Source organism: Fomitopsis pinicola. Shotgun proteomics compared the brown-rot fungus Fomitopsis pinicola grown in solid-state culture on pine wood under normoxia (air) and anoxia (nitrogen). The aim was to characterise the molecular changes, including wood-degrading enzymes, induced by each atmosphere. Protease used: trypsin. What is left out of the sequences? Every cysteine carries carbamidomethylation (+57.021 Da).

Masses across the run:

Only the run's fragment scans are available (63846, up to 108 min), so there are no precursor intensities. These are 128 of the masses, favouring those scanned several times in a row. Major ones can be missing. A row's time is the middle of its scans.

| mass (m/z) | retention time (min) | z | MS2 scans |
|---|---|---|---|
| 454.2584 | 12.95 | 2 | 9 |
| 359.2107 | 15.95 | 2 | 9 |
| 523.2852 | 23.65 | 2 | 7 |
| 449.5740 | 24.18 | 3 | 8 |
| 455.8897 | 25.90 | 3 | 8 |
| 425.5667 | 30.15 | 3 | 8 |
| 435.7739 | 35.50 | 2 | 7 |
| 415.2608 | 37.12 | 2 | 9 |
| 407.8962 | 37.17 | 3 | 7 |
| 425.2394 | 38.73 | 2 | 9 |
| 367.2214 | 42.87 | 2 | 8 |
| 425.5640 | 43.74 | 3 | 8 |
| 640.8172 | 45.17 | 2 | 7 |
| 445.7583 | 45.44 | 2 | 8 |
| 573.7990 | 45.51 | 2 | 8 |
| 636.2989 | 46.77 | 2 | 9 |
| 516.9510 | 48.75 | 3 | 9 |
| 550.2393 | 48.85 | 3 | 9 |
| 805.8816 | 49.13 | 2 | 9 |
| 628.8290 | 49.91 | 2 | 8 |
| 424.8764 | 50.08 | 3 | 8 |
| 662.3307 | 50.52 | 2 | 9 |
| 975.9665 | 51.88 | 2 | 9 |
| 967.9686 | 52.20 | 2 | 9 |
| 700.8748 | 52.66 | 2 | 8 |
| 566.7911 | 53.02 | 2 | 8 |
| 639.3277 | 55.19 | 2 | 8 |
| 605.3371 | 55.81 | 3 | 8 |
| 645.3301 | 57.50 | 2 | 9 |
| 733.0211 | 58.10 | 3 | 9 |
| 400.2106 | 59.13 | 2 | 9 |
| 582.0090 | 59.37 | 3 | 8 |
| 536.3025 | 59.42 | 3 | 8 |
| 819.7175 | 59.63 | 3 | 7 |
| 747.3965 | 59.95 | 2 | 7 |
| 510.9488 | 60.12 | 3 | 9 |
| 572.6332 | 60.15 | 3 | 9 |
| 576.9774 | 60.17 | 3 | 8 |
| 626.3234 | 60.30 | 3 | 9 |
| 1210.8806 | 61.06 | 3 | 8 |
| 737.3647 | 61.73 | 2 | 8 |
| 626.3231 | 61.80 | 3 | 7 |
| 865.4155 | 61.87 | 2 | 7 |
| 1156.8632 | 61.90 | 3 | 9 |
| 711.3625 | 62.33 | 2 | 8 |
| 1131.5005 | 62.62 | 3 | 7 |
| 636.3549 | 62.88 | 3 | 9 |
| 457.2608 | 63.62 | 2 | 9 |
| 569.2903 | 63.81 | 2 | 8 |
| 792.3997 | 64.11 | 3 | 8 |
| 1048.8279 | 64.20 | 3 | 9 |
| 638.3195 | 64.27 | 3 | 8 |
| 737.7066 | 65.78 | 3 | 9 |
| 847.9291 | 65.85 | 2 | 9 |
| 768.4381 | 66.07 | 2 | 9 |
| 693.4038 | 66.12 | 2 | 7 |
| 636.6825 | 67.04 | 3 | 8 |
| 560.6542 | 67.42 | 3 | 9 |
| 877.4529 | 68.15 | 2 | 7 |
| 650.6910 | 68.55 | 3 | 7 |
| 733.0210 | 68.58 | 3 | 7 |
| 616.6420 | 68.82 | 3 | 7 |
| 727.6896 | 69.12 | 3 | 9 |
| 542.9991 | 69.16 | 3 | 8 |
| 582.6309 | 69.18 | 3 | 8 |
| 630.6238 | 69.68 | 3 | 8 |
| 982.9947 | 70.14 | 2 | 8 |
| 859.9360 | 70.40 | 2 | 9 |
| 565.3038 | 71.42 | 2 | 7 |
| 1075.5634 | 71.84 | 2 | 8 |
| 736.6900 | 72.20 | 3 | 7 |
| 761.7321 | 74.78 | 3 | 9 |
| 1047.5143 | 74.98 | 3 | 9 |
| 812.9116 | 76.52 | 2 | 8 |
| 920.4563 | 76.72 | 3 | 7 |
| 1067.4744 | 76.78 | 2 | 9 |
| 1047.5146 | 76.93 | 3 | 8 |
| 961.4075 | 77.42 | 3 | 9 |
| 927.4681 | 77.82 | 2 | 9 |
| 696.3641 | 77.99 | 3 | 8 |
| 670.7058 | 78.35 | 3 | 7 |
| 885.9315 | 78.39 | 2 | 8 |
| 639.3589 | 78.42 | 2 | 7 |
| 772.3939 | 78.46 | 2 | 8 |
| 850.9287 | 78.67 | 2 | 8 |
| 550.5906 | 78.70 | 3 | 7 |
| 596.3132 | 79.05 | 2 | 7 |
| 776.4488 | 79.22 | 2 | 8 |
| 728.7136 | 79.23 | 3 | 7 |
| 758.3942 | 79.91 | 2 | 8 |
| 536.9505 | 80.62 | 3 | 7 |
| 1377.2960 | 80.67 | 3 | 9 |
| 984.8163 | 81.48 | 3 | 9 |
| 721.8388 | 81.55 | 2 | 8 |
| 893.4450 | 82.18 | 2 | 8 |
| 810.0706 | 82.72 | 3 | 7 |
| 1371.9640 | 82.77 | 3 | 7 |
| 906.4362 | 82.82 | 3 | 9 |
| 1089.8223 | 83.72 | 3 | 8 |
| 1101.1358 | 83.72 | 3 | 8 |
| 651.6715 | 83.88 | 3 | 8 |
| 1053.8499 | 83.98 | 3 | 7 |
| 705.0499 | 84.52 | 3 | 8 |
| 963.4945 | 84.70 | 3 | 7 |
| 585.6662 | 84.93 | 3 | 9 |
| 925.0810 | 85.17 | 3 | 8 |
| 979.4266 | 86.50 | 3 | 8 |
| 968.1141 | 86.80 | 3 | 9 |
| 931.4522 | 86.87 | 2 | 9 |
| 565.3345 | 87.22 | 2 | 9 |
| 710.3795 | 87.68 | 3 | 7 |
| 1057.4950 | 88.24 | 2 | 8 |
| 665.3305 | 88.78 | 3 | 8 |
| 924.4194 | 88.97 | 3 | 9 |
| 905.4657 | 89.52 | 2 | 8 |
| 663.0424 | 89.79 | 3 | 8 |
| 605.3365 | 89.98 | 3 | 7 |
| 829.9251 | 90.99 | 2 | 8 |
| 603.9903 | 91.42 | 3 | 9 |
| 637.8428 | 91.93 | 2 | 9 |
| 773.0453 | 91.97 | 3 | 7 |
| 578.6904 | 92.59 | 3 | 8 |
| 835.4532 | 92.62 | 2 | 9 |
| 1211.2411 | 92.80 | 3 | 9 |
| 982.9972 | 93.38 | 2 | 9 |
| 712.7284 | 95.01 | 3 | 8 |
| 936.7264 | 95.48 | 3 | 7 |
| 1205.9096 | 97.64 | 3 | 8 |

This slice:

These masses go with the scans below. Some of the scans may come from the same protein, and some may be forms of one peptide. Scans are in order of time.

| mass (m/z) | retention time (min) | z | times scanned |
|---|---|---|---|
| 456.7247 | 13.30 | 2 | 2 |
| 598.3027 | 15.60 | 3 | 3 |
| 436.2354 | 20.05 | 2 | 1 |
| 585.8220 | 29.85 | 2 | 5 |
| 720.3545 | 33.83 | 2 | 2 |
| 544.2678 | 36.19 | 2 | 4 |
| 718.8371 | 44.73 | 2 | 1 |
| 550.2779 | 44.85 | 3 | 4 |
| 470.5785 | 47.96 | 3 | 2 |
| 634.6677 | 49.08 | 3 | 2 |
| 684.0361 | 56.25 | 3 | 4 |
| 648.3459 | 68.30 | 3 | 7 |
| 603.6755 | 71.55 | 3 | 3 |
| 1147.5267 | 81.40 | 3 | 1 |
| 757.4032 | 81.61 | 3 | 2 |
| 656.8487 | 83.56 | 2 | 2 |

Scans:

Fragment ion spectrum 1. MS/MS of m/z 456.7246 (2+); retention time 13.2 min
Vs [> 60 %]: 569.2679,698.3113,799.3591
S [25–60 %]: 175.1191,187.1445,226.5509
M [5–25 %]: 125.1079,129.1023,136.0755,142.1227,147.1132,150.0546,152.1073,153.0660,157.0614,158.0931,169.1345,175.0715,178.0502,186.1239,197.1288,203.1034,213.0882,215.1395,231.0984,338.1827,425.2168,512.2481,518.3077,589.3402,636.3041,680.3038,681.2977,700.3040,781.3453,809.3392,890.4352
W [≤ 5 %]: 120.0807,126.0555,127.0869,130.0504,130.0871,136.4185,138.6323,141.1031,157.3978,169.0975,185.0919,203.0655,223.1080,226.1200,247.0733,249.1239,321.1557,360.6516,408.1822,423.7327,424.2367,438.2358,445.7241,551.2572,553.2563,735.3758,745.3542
Fragment annotation: 136.0755: Y immonium, 157.0614: internal SS-H2O, 158.0931: y1-NH3, 175.0715: internal SS, 175.1191: y1, 187.1445: a2, 197.1288: b2-H2O, 203.1034: internal TE-CO, 213.0882: internal TE-H2O, 215.1395: b2, 231.0984: internal TE, 321.1557: y2-NH3, 338.1827: y2, 425.2168: y3, 512.2481: y4, 551.2572: y5-H2O, 569.2679: y5, 680.3038: y6-H2O, 698.3113: y6, 781.3453: y7-H2O, 799.3591: y7
Candidates, best first:
* LTEGSSYR (prob. 0.99)
From: 40S ribosomal protein S27 (FOMPIDRAFT_1164358, S8E2U8, Fomitopsis schrenkii)

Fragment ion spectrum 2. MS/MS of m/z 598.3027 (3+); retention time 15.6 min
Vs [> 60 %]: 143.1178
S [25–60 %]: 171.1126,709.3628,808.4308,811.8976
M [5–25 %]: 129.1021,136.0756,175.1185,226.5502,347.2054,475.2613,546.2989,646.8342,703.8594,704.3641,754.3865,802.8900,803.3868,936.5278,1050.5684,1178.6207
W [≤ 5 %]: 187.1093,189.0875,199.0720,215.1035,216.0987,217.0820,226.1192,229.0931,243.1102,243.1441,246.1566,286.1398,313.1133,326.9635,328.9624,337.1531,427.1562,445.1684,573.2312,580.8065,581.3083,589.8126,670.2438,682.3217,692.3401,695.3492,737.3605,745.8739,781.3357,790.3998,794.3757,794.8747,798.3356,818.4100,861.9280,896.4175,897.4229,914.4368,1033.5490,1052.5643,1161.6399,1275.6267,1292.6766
Fragment annotation: 136.0756: Y immonium, 143.1178: a2, 171.1126: b2, 175.1185: y1, 187.1093: internal VD-CO, 189.0875: internal DT-CO, 199.0720: internal DT-H2O, 215.1035: internal VD, 216.0987: internal TN, 217.0820: internal DT, 229.0931: internal NN, 243.1102: internal NQ, 243.1441: internal NK, 246.1566: y2, 286.1398: b3, 347.2054: y3, 445.1684: internal DTNN, 475.2613: y4, 546.2989: y5, 580.8065: y10-H2O 2+, 581.3083: y10-NH3 2+, 589.8126: y10 2+, 646.8342: y11 2+, 692.3401: y6-NH3, 695.3492: y12-NH3 2+, 703.8594: y12 2+, 704.3641: y12 2+ isotope, 709.3628: y6, 745.8739: y13-NH3 2+, 754.3865: y13 2+, 802.8900: y14-H2O 2+, 803.3868: y14-NH3 2+, 808.4308: y7, 811.8976: y14 2+, 936.5278: y8, 1033.5490: y9-NH3, 1050.5684: y9, 1178.6207: y10, 1292.6766: y11
Candidates, best first:
* AVDTNNQNKVYAQTAR (prob. 0.99)
From: Yeast cell wall synthesis Kre9/Knh1-like N-terminal domain-containing protein (FOMPIDRAFT_1025419, S8DSU7, Fomitopsis schrenkii)

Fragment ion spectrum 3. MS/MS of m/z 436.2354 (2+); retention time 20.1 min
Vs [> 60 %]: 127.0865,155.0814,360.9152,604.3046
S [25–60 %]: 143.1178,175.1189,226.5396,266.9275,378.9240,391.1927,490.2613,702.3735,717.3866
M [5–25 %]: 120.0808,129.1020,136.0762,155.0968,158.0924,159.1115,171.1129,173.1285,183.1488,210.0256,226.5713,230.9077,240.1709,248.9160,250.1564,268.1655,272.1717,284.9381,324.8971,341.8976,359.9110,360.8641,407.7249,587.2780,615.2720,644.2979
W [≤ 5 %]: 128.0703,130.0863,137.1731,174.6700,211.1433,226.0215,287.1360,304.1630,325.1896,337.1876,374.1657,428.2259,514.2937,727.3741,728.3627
Fragment annotation: 127.0865: a2, 155.0814: b2, 158.0924: y1-NH3, 175.1189: y1, 183.1488: internal PI-CO, 211.1433: internal PI, 240.1709: a3, 250.1564: b3-H2O, 268.1655: b3, 287.1360: y2-NH3, 304.1630: y2, 325.1896: internal PIN, 374.1657: y3-NH3, 391.1927: y3, 407.7249: y7 2+, 490.2613: y4, 587.2780: y5-NH3, 604.3046: y5, 717.3866: y6
Candidates, best first:
* GPINVSER (prob. 0.99)
From: ATP synthase subunit alpha (FOMPIDRAFT_159392, S8DM23, Fomitopsis schrenkii)

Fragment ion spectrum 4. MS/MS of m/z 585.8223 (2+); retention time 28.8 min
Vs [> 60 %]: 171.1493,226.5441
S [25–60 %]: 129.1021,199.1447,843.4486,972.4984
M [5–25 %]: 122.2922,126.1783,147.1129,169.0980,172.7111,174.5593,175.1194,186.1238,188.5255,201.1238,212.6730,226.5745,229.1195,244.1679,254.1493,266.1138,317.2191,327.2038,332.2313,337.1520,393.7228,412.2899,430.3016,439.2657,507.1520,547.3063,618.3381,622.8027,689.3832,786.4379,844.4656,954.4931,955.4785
Fragment annotation: 129.1021: y1-H2O, 147.1129: y1, 169.0980: internal PA, 171.1493: a2, 199.1447: b2, 201.1238: y2-NH3, 229.1195: internal VE, 393.7228: y8 2+, 547.3063: y5, 618.3381: y6, 689.3832: y7, 786.4379: y8, 843.4486: y9, 954.4931: y10-H2O, 955.4785: y10-NH3, 972.4984: y10
Candidates, best first:
* VVEGPAADTLAK (prob. 0.99)
From: O-methyltransferase family 3 protein (FOMPIDRAFT_1021124, S8FY16, Fomitopsis schrenkii)

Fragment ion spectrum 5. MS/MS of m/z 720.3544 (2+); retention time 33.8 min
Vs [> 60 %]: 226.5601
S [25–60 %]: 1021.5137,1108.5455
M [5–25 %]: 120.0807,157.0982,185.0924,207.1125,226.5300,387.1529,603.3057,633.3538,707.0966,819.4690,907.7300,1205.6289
Fragment annotation: 120.0807: F immonium, 157.0982: internal SP-CO, 185.0924: internal SP, 207.1125: a2, 387.1529: internal PSSD, 603.3057: y12 2+, 633.3538: y6, 1021.5137: y10, 1108.5455: y11
Candidates, best first:
* FSPSSDVSGQTSLK (prob. 0.90)
From: Translation machinery-associated protein 20 (DAEQUDRAFT_303364, A0A165Q6I4, Daedalea quercina)

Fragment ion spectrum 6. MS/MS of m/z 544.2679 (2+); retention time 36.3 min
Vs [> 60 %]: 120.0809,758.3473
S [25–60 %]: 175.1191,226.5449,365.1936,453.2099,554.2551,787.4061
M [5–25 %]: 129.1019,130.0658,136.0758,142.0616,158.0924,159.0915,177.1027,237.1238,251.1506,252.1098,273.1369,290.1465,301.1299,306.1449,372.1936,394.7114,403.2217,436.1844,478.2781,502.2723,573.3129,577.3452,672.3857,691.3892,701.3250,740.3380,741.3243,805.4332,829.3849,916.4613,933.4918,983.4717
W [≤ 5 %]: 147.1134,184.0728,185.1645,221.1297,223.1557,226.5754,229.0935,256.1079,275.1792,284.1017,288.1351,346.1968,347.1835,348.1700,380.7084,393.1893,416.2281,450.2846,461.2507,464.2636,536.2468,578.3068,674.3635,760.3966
Fragment annotation: 158.0924: y1-NH3, 159.0915: W immonium, 175.1191: y1, 273.1369: a2, 284.1017: b2-NH3, 301.1299: b2, 502.2723: y4, 573.3129: y5, 672.3857: y6, 787.4061: y7
Candidates, best first:
* NWDVANNVR (prob. 0.99)
From: Yeast cell wall synthesis Kre9/Knh1-like N-terminal domain-containing protein (FOMPIDRAFT_1025419, S8DSU7, Fomitopsis schrenkii)

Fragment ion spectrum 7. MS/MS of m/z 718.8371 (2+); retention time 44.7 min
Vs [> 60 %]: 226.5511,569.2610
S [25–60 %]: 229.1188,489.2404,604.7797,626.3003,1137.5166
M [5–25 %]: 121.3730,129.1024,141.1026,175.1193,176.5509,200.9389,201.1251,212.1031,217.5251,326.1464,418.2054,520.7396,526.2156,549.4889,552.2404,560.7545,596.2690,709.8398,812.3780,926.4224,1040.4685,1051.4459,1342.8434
Fragment annotation: 175.1193: y1, 201.1251: a2, 212.1031: internal PN, 229.1188: b2, 326.1464: internal PNN, 418.2054: y3, 489.2404: y4, 520.7396: y8 2+, 560.7545: y9-NH3 2+, 569.2610: y9 2+, 596.2690: y10-NH3 2+, 604.7797: y10 2+, 626.3003: y5, 709.8398: precursor-H2O 2+, 812.3780: y6, 926.4224: y7, 1040.4685: y8, 1137.5166: y9
Candidates, best first:
* LDAPNNWHANER (prob. 0.99)
From: Yeast cell wall synthesis Kre9/Knh1-like N-terminal domain-containing protein (FOMPIDRAFT_1025419, S8DSU7, Fomitopsis schrenkii)

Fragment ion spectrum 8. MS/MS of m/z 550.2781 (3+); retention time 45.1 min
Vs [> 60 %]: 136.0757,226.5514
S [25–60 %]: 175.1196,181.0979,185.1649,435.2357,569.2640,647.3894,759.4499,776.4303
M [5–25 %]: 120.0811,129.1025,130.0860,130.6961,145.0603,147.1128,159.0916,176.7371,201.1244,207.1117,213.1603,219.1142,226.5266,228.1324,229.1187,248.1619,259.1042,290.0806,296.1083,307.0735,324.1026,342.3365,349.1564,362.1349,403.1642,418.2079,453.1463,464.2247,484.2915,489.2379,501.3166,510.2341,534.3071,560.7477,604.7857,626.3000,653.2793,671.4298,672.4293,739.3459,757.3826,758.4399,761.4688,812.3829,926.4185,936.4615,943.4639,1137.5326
Relative to scan 7, the neutral mass is about 212.15 Da heavier. The peaks in common include scan 7's y3, y4, y5, y6, y7, y9, y9 2+ and y10 2+.
Fragment annotation: 159.0916: W immonium, 175.1196: y1, 185.1649: a2, 213.1603: b2, 418.2079: y3, 489.2379: y4, 560.7477: y9-NH3 2+, 569.2640: y9 2+, 604.7857: y10 2+, 626.3000: y5, 653.2793: y11-H2O 2+, 812.3829: y6, 926.4185: y7, 1137.5326: y9
Candidates, best first:
* LVLDAPNNWHANER (prob. 0.99)
From: Yeast cell wall synthesis Kre9/Knh1-like N-terminal domain-containing protein (FOMPIDRAFT_1025419, S8DSU7, Fomitopsis schrenkii)

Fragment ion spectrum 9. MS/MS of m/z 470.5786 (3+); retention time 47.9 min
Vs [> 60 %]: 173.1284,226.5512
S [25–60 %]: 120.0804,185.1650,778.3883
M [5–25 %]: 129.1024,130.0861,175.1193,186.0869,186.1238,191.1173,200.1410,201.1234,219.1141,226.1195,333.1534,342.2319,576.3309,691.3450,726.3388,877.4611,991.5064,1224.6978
Fragment annotation: 120.0804: F immonium, 173.1284: a2, 175.1193: y1, 186.0869: internal AN, 191.1173: internal FA-CO, 201.1234: b2, 219.1141: internal FA, 333.1534: internal FAN, 576.3309: y4, 778.3883: y6, 877.4611: y7, 991.5064: y8
Candidates, best first:
* SIFANVSDICKR (prob. 0.99)
From: Translation initiation factor IF2/IF5 domain-containing protein (FOMPIDRAFT_1022555, S8FPQ8, Fomitopsis schrenkii)

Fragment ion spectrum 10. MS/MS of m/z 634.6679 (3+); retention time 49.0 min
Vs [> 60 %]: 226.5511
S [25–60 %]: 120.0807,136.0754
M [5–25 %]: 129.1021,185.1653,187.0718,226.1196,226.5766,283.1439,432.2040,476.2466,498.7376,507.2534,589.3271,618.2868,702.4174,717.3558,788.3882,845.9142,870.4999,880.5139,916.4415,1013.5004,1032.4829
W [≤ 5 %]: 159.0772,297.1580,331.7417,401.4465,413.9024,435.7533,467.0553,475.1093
Fragment annotation: 120.0807: F immonium, 129.1021: y1-H2O, 136.0754: Y immonium, 283.1439: a2, 435.7533: y9 2+, 476.2466: y5, 589.3271: y6, 702.4174: y7, 870.4999: y9, 1032.4829: b9
Candidates, best first:
* FYAQLHASNPALLNSAGK (prob. 0.60)
From: Translation initiation factor IF2/IF5 domain-containing protein (FOMPIDRAFT_1022555, S8FPQ8, Fomitopsis schrenkii), if the peptide is right

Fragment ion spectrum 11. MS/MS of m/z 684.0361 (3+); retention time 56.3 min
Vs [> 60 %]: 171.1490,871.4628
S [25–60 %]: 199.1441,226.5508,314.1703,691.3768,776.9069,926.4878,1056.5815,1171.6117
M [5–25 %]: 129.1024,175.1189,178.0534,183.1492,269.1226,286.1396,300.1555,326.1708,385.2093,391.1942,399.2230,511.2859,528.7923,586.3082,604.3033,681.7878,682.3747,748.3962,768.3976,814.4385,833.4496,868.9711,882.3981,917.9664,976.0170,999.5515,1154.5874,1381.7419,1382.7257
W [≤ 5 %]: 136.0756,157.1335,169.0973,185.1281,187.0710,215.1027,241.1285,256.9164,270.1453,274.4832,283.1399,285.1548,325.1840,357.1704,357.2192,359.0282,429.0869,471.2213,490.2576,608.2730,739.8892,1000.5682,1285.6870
Compared with scan 3, the neutral mass is about 1178.63 Da heavier. Shared peaks include scan 3's y1, y3, y4 and y5.
Fragment annotation: 157.1335: internal AL-CO, 171.1490: a2, 175.1189: y1, 185.1281: internal AL, 187.0710: internal DA, 199.1441: b2, 215.1027: internal VD, 269.1226: internal GNP, 285.1548: internal LGN, 286.1396: internal VDA, 300.1555: internal DAL, 314.1703: b3, 326.1708: internal PID, 385.2093: b4, 391.1942: y3, 399.2230: internal VDAL, 490.2576: y4, 511.2859: internal PIDGK, 528.7923: y10 2+, 586.3082: y11 2+, 604.3033: y5, 682.3747: y13-H2O 2+, 691.3768: y13 2+, 739.8892: y14-NH3 2+, 748.3962: y14 2+, 768.3976: y15-NH3 2+, 776.9069: y15 2+, 814.4385: y7, 833.4496: y16 2+, 868.9711: y17 2+, 871.4628: y8, 917.9664: y18-NH3 2+, 926.4878: y18 2+, 976.0170: y19 2+, 999.5515: y9, 1056.5815: y10, 1154.5874: y11-NH3, 1171.6117: y11, 1381.7419: y13
Candidates, best first:
* VVDALGNPIDGKGPINVSER (prob. 0.99)
From: ATP synthase subunit alpha (FOMPIDRAFT_159392, S8DM23, Fomitopsis schrenkii)

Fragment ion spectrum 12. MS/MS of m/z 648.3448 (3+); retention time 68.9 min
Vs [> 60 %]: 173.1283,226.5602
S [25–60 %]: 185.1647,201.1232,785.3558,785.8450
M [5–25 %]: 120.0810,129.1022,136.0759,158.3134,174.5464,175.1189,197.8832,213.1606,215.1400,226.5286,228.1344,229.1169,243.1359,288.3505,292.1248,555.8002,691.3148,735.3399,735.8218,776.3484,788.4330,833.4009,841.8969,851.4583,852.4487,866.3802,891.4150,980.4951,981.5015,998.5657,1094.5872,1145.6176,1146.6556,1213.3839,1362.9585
Fragment annotation: none
Candidates, best first: unknown

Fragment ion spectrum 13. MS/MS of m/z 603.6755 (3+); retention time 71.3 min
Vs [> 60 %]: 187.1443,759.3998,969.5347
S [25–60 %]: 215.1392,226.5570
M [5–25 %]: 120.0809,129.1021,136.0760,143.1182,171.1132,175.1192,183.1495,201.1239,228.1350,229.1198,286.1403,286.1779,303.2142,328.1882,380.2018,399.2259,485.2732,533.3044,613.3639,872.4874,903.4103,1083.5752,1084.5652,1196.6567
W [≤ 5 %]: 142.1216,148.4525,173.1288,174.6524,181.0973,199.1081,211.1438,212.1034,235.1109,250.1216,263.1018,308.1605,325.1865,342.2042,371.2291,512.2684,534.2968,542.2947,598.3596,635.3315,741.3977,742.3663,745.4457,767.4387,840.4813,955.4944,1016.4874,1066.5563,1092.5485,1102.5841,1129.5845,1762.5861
Fragment annotation: 143.1182: internal AV-CO, 171.1132: internal AV, 175.1192: y1, 183.1495: internal PL-CO, 187.1443: a2, 201.1239: internal DL-CO, 211.1438: internal PL, 212.1034: internal NP, 215.1392: b2, 228.1350: internal LN, 229.1198: internal DL, 286.1403: internal AVD, 286.1779: b3, 303.2142: y2, 325.1865: internal LNP, 328.1882: internal VDL, 342.2042: internal DLL, 380.2018: y6 2+, 399.2259: internal LAVD, 485.2732: y8 2+, 533.3044: y4, 542.2947: y9 2+, 613.3639: b6, 741.3977: y6-H2O, 742.3663: y6-NH3, 759.3998: y6, 840.4813: b8, 872.4874: y7, 969.5347: y8, 1066.5563: y9-NH3, 1083.5752: y9, 1196.6567: y10
Candidates, best first:
* TLAVDLLNPLPETEKR (prob. 0.99)
From: 40S ribosomal protein S27 (FOMPIDRAFT_1164358, S8E2U8, Fomitopsis schrenkii)

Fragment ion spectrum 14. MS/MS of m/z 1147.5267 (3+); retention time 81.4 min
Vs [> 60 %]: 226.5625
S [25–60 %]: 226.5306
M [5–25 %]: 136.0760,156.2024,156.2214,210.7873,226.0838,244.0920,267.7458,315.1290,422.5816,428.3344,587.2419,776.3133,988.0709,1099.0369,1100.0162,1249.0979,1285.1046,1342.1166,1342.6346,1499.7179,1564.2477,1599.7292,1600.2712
Fragment annotation: 136.0760: Y immonium, 226.0838: b2-H2O, 244.0920: b2, 315.1290: b3, 1099.0369: y17 2+, 1249.0979: y20 2+, 1342.1166: y22 2+
Candidates, best first:
* NEAGADSLDAGNEPWLNSDRDYTYQELLQR (prob. 0.60)
From: Translation initiation factor IF2/IF5 domain-containing protein (FOMPIDRAFT_1022555, S8FPQ8, Fomitopsis schrenkii), if the peptide is right

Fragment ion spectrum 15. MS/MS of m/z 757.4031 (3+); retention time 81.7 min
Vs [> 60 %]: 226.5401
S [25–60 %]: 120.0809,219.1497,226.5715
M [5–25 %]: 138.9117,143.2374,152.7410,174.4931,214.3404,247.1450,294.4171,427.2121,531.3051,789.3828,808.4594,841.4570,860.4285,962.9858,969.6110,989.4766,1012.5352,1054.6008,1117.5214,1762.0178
Fragment annotation: 120.0809: F immonium, 219.1497: a2, 247.1450: b2, 531.3051: y4, 789.3828: y6, 841.4570: y14 2+, 860.4285: y7, 962.9858: y16 2+, 989.4766: y8, 1012.5352: y17 2+, 1054.6008: b9, 1117.5214: y9
Candidates, best first:
* FVVQDRPLVVQQ(+0.98)AEEVWAR (prob. 0.95)
From: Uncharacterized protein (FOMPIDRAFT_1027684, S8EPP7, Fomitopsis schrenkii)

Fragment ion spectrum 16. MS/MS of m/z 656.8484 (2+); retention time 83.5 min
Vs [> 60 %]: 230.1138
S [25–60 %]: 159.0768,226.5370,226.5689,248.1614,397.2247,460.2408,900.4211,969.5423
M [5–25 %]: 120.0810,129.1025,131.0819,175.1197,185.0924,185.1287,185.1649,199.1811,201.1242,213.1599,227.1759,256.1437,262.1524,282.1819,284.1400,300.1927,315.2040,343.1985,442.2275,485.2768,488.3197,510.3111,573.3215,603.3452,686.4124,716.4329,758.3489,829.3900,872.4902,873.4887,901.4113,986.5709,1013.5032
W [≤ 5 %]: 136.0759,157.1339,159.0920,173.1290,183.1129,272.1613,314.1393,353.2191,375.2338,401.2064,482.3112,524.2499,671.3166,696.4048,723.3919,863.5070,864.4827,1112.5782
Fragment annotation: 120.0810: F immonium, 173.1290: a2, 175.1197: y1, 183.1129: b2-H2O, 201.1242: b2, 262.1524: y2, 282.1819: b3-H2O, 300.1927: b3, 524.2499: y4, 671.3166: y5, 758.3489: y6, 829.3900: y7, 900.4211: y8, 1013.5032: y9, 1112.5782: y10
Candidates, best first:
* LSVLAASFFDSR (prob. 0.99)
From: Uncharacterized protein (FOMPIDRAFT_1027684, S8EPP7, Fomitopsis schrenkii)
Further peaks fit a co-eluting peptide: TGALPWLLPDTK (2+, m/z 656.37): 159.0768: b2, 230.1138: b3, 248.1614: y2, 343.1985: b4, 460.2408: y4, 686.4124: y6, 872.4902: y7, 969.5423: y8

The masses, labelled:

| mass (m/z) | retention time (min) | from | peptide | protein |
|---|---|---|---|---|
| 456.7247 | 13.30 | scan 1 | LTEGSSYR | 40S ribosomal protein S27 (S8E2U8) |
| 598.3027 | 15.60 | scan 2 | AVDTNNQNKVYAQTAR | Yeast cell wall synthesis Kre9/Knh1-like N-terminal domain-containing protein (S8DSU7) |
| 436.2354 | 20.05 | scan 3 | GPINVSER | ATP synthase subunit alpha (S8DM23) |
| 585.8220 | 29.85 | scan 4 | VVEGPAADTLAK | O-methyltransferase family 3 protein (S8FY16) |
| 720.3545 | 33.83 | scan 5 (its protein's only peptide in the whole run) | FSPSSDVSGQTSLK | Translation machinery-associated protein 20 (A0A165Q6I4) (rests on one peptide) |
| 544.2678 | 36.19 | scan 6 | NWDVANNVR | Yeast cell wall synthesis Kre9/Knh1-like N-terminal domain-containing protein (S8DSU7) |
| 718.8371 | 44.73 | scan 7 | LDAPNNWHANER | Yeast cell wall synthesis Kre9/Knh1-like N-terminal domain-containing protein (S8DSU7) |
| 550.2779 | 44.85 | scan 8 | LVLDAPNNWHANER | Yeast cell wall synthesis Kre9/Knh1-like N-terminal domain-containing protein (S8DSU7) |
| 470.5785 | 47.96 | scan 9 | SIFANVSDICKR | Translation initiation factor IF2/IF5 domain-containing protein (S8FPQ8) |
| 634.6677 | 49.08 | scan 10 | FYAQLHASNPALLNSAGK (uncertain) | Translation initiation factor IF2/IF5 domain-containing protein (S8FPQ8), if the peptide is right |
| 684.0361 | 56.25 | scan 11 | VVDALGNPIDGKGPINVSER | ATP synthase subunit alpha (S8DM23) |
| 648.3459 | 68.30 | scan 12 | not assigned | - |
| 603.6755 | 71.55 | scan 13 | TLAVDLLNPLPETEKR | 40S ribosomal protein S27 (S8E2U8) |
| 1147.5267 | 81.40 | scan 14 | NEAGADSLDAGNEPWLNSDRDYTYQELLQR (uncertain) | Translation initiation factor IF2/IF5 domain-containing protein (S8FPQ8), if the peptide is right |
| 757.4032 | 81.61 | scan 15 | FVVQDRPLVVQQ(+0.98)AEEVWAR | Uncharacterized protein (S8EPP7) |
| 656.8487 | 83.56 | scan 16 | LSVLAASFFDSR | Uncharacterized protein (S8EPP7) |

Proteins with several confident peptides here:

- Scans 1 and 13: 2 peptides of 40S ribosomal protein S27 (FOMPIDRAFT_1164358, S8E2U8, Fomitopsis schrenkii). These scans cover residues 2-17 and 73-80 of its 83 residues.
- Scans 2, 6, 7 and 8: 4 peptides of Yeast cell wall synthesis Kre9/Knh1-like N-terminal domain-containing protein (FOMPIDRAFT_1025419, S8DSU7, Fomitopsis schrenkii). These scans cover residues 18-31, 63-71 and 93-108 of its 117 residues.
- Scans 3 and 11: 2 peptides of ATP synthase subunit alpha (FOMPIDRAFT_159392, S8DM23, Fomitopsis schrenkii). These scans cover residues 142-161 of its 544 residues.
- Scans 15 and 16: 2 peptides of Uncharacterized protein (FOMPIDRAFT_1027684, S8EPP7, Fomitopsis schrenkii). These scans cover residues 87-98 and 292-310 of its 438 residues.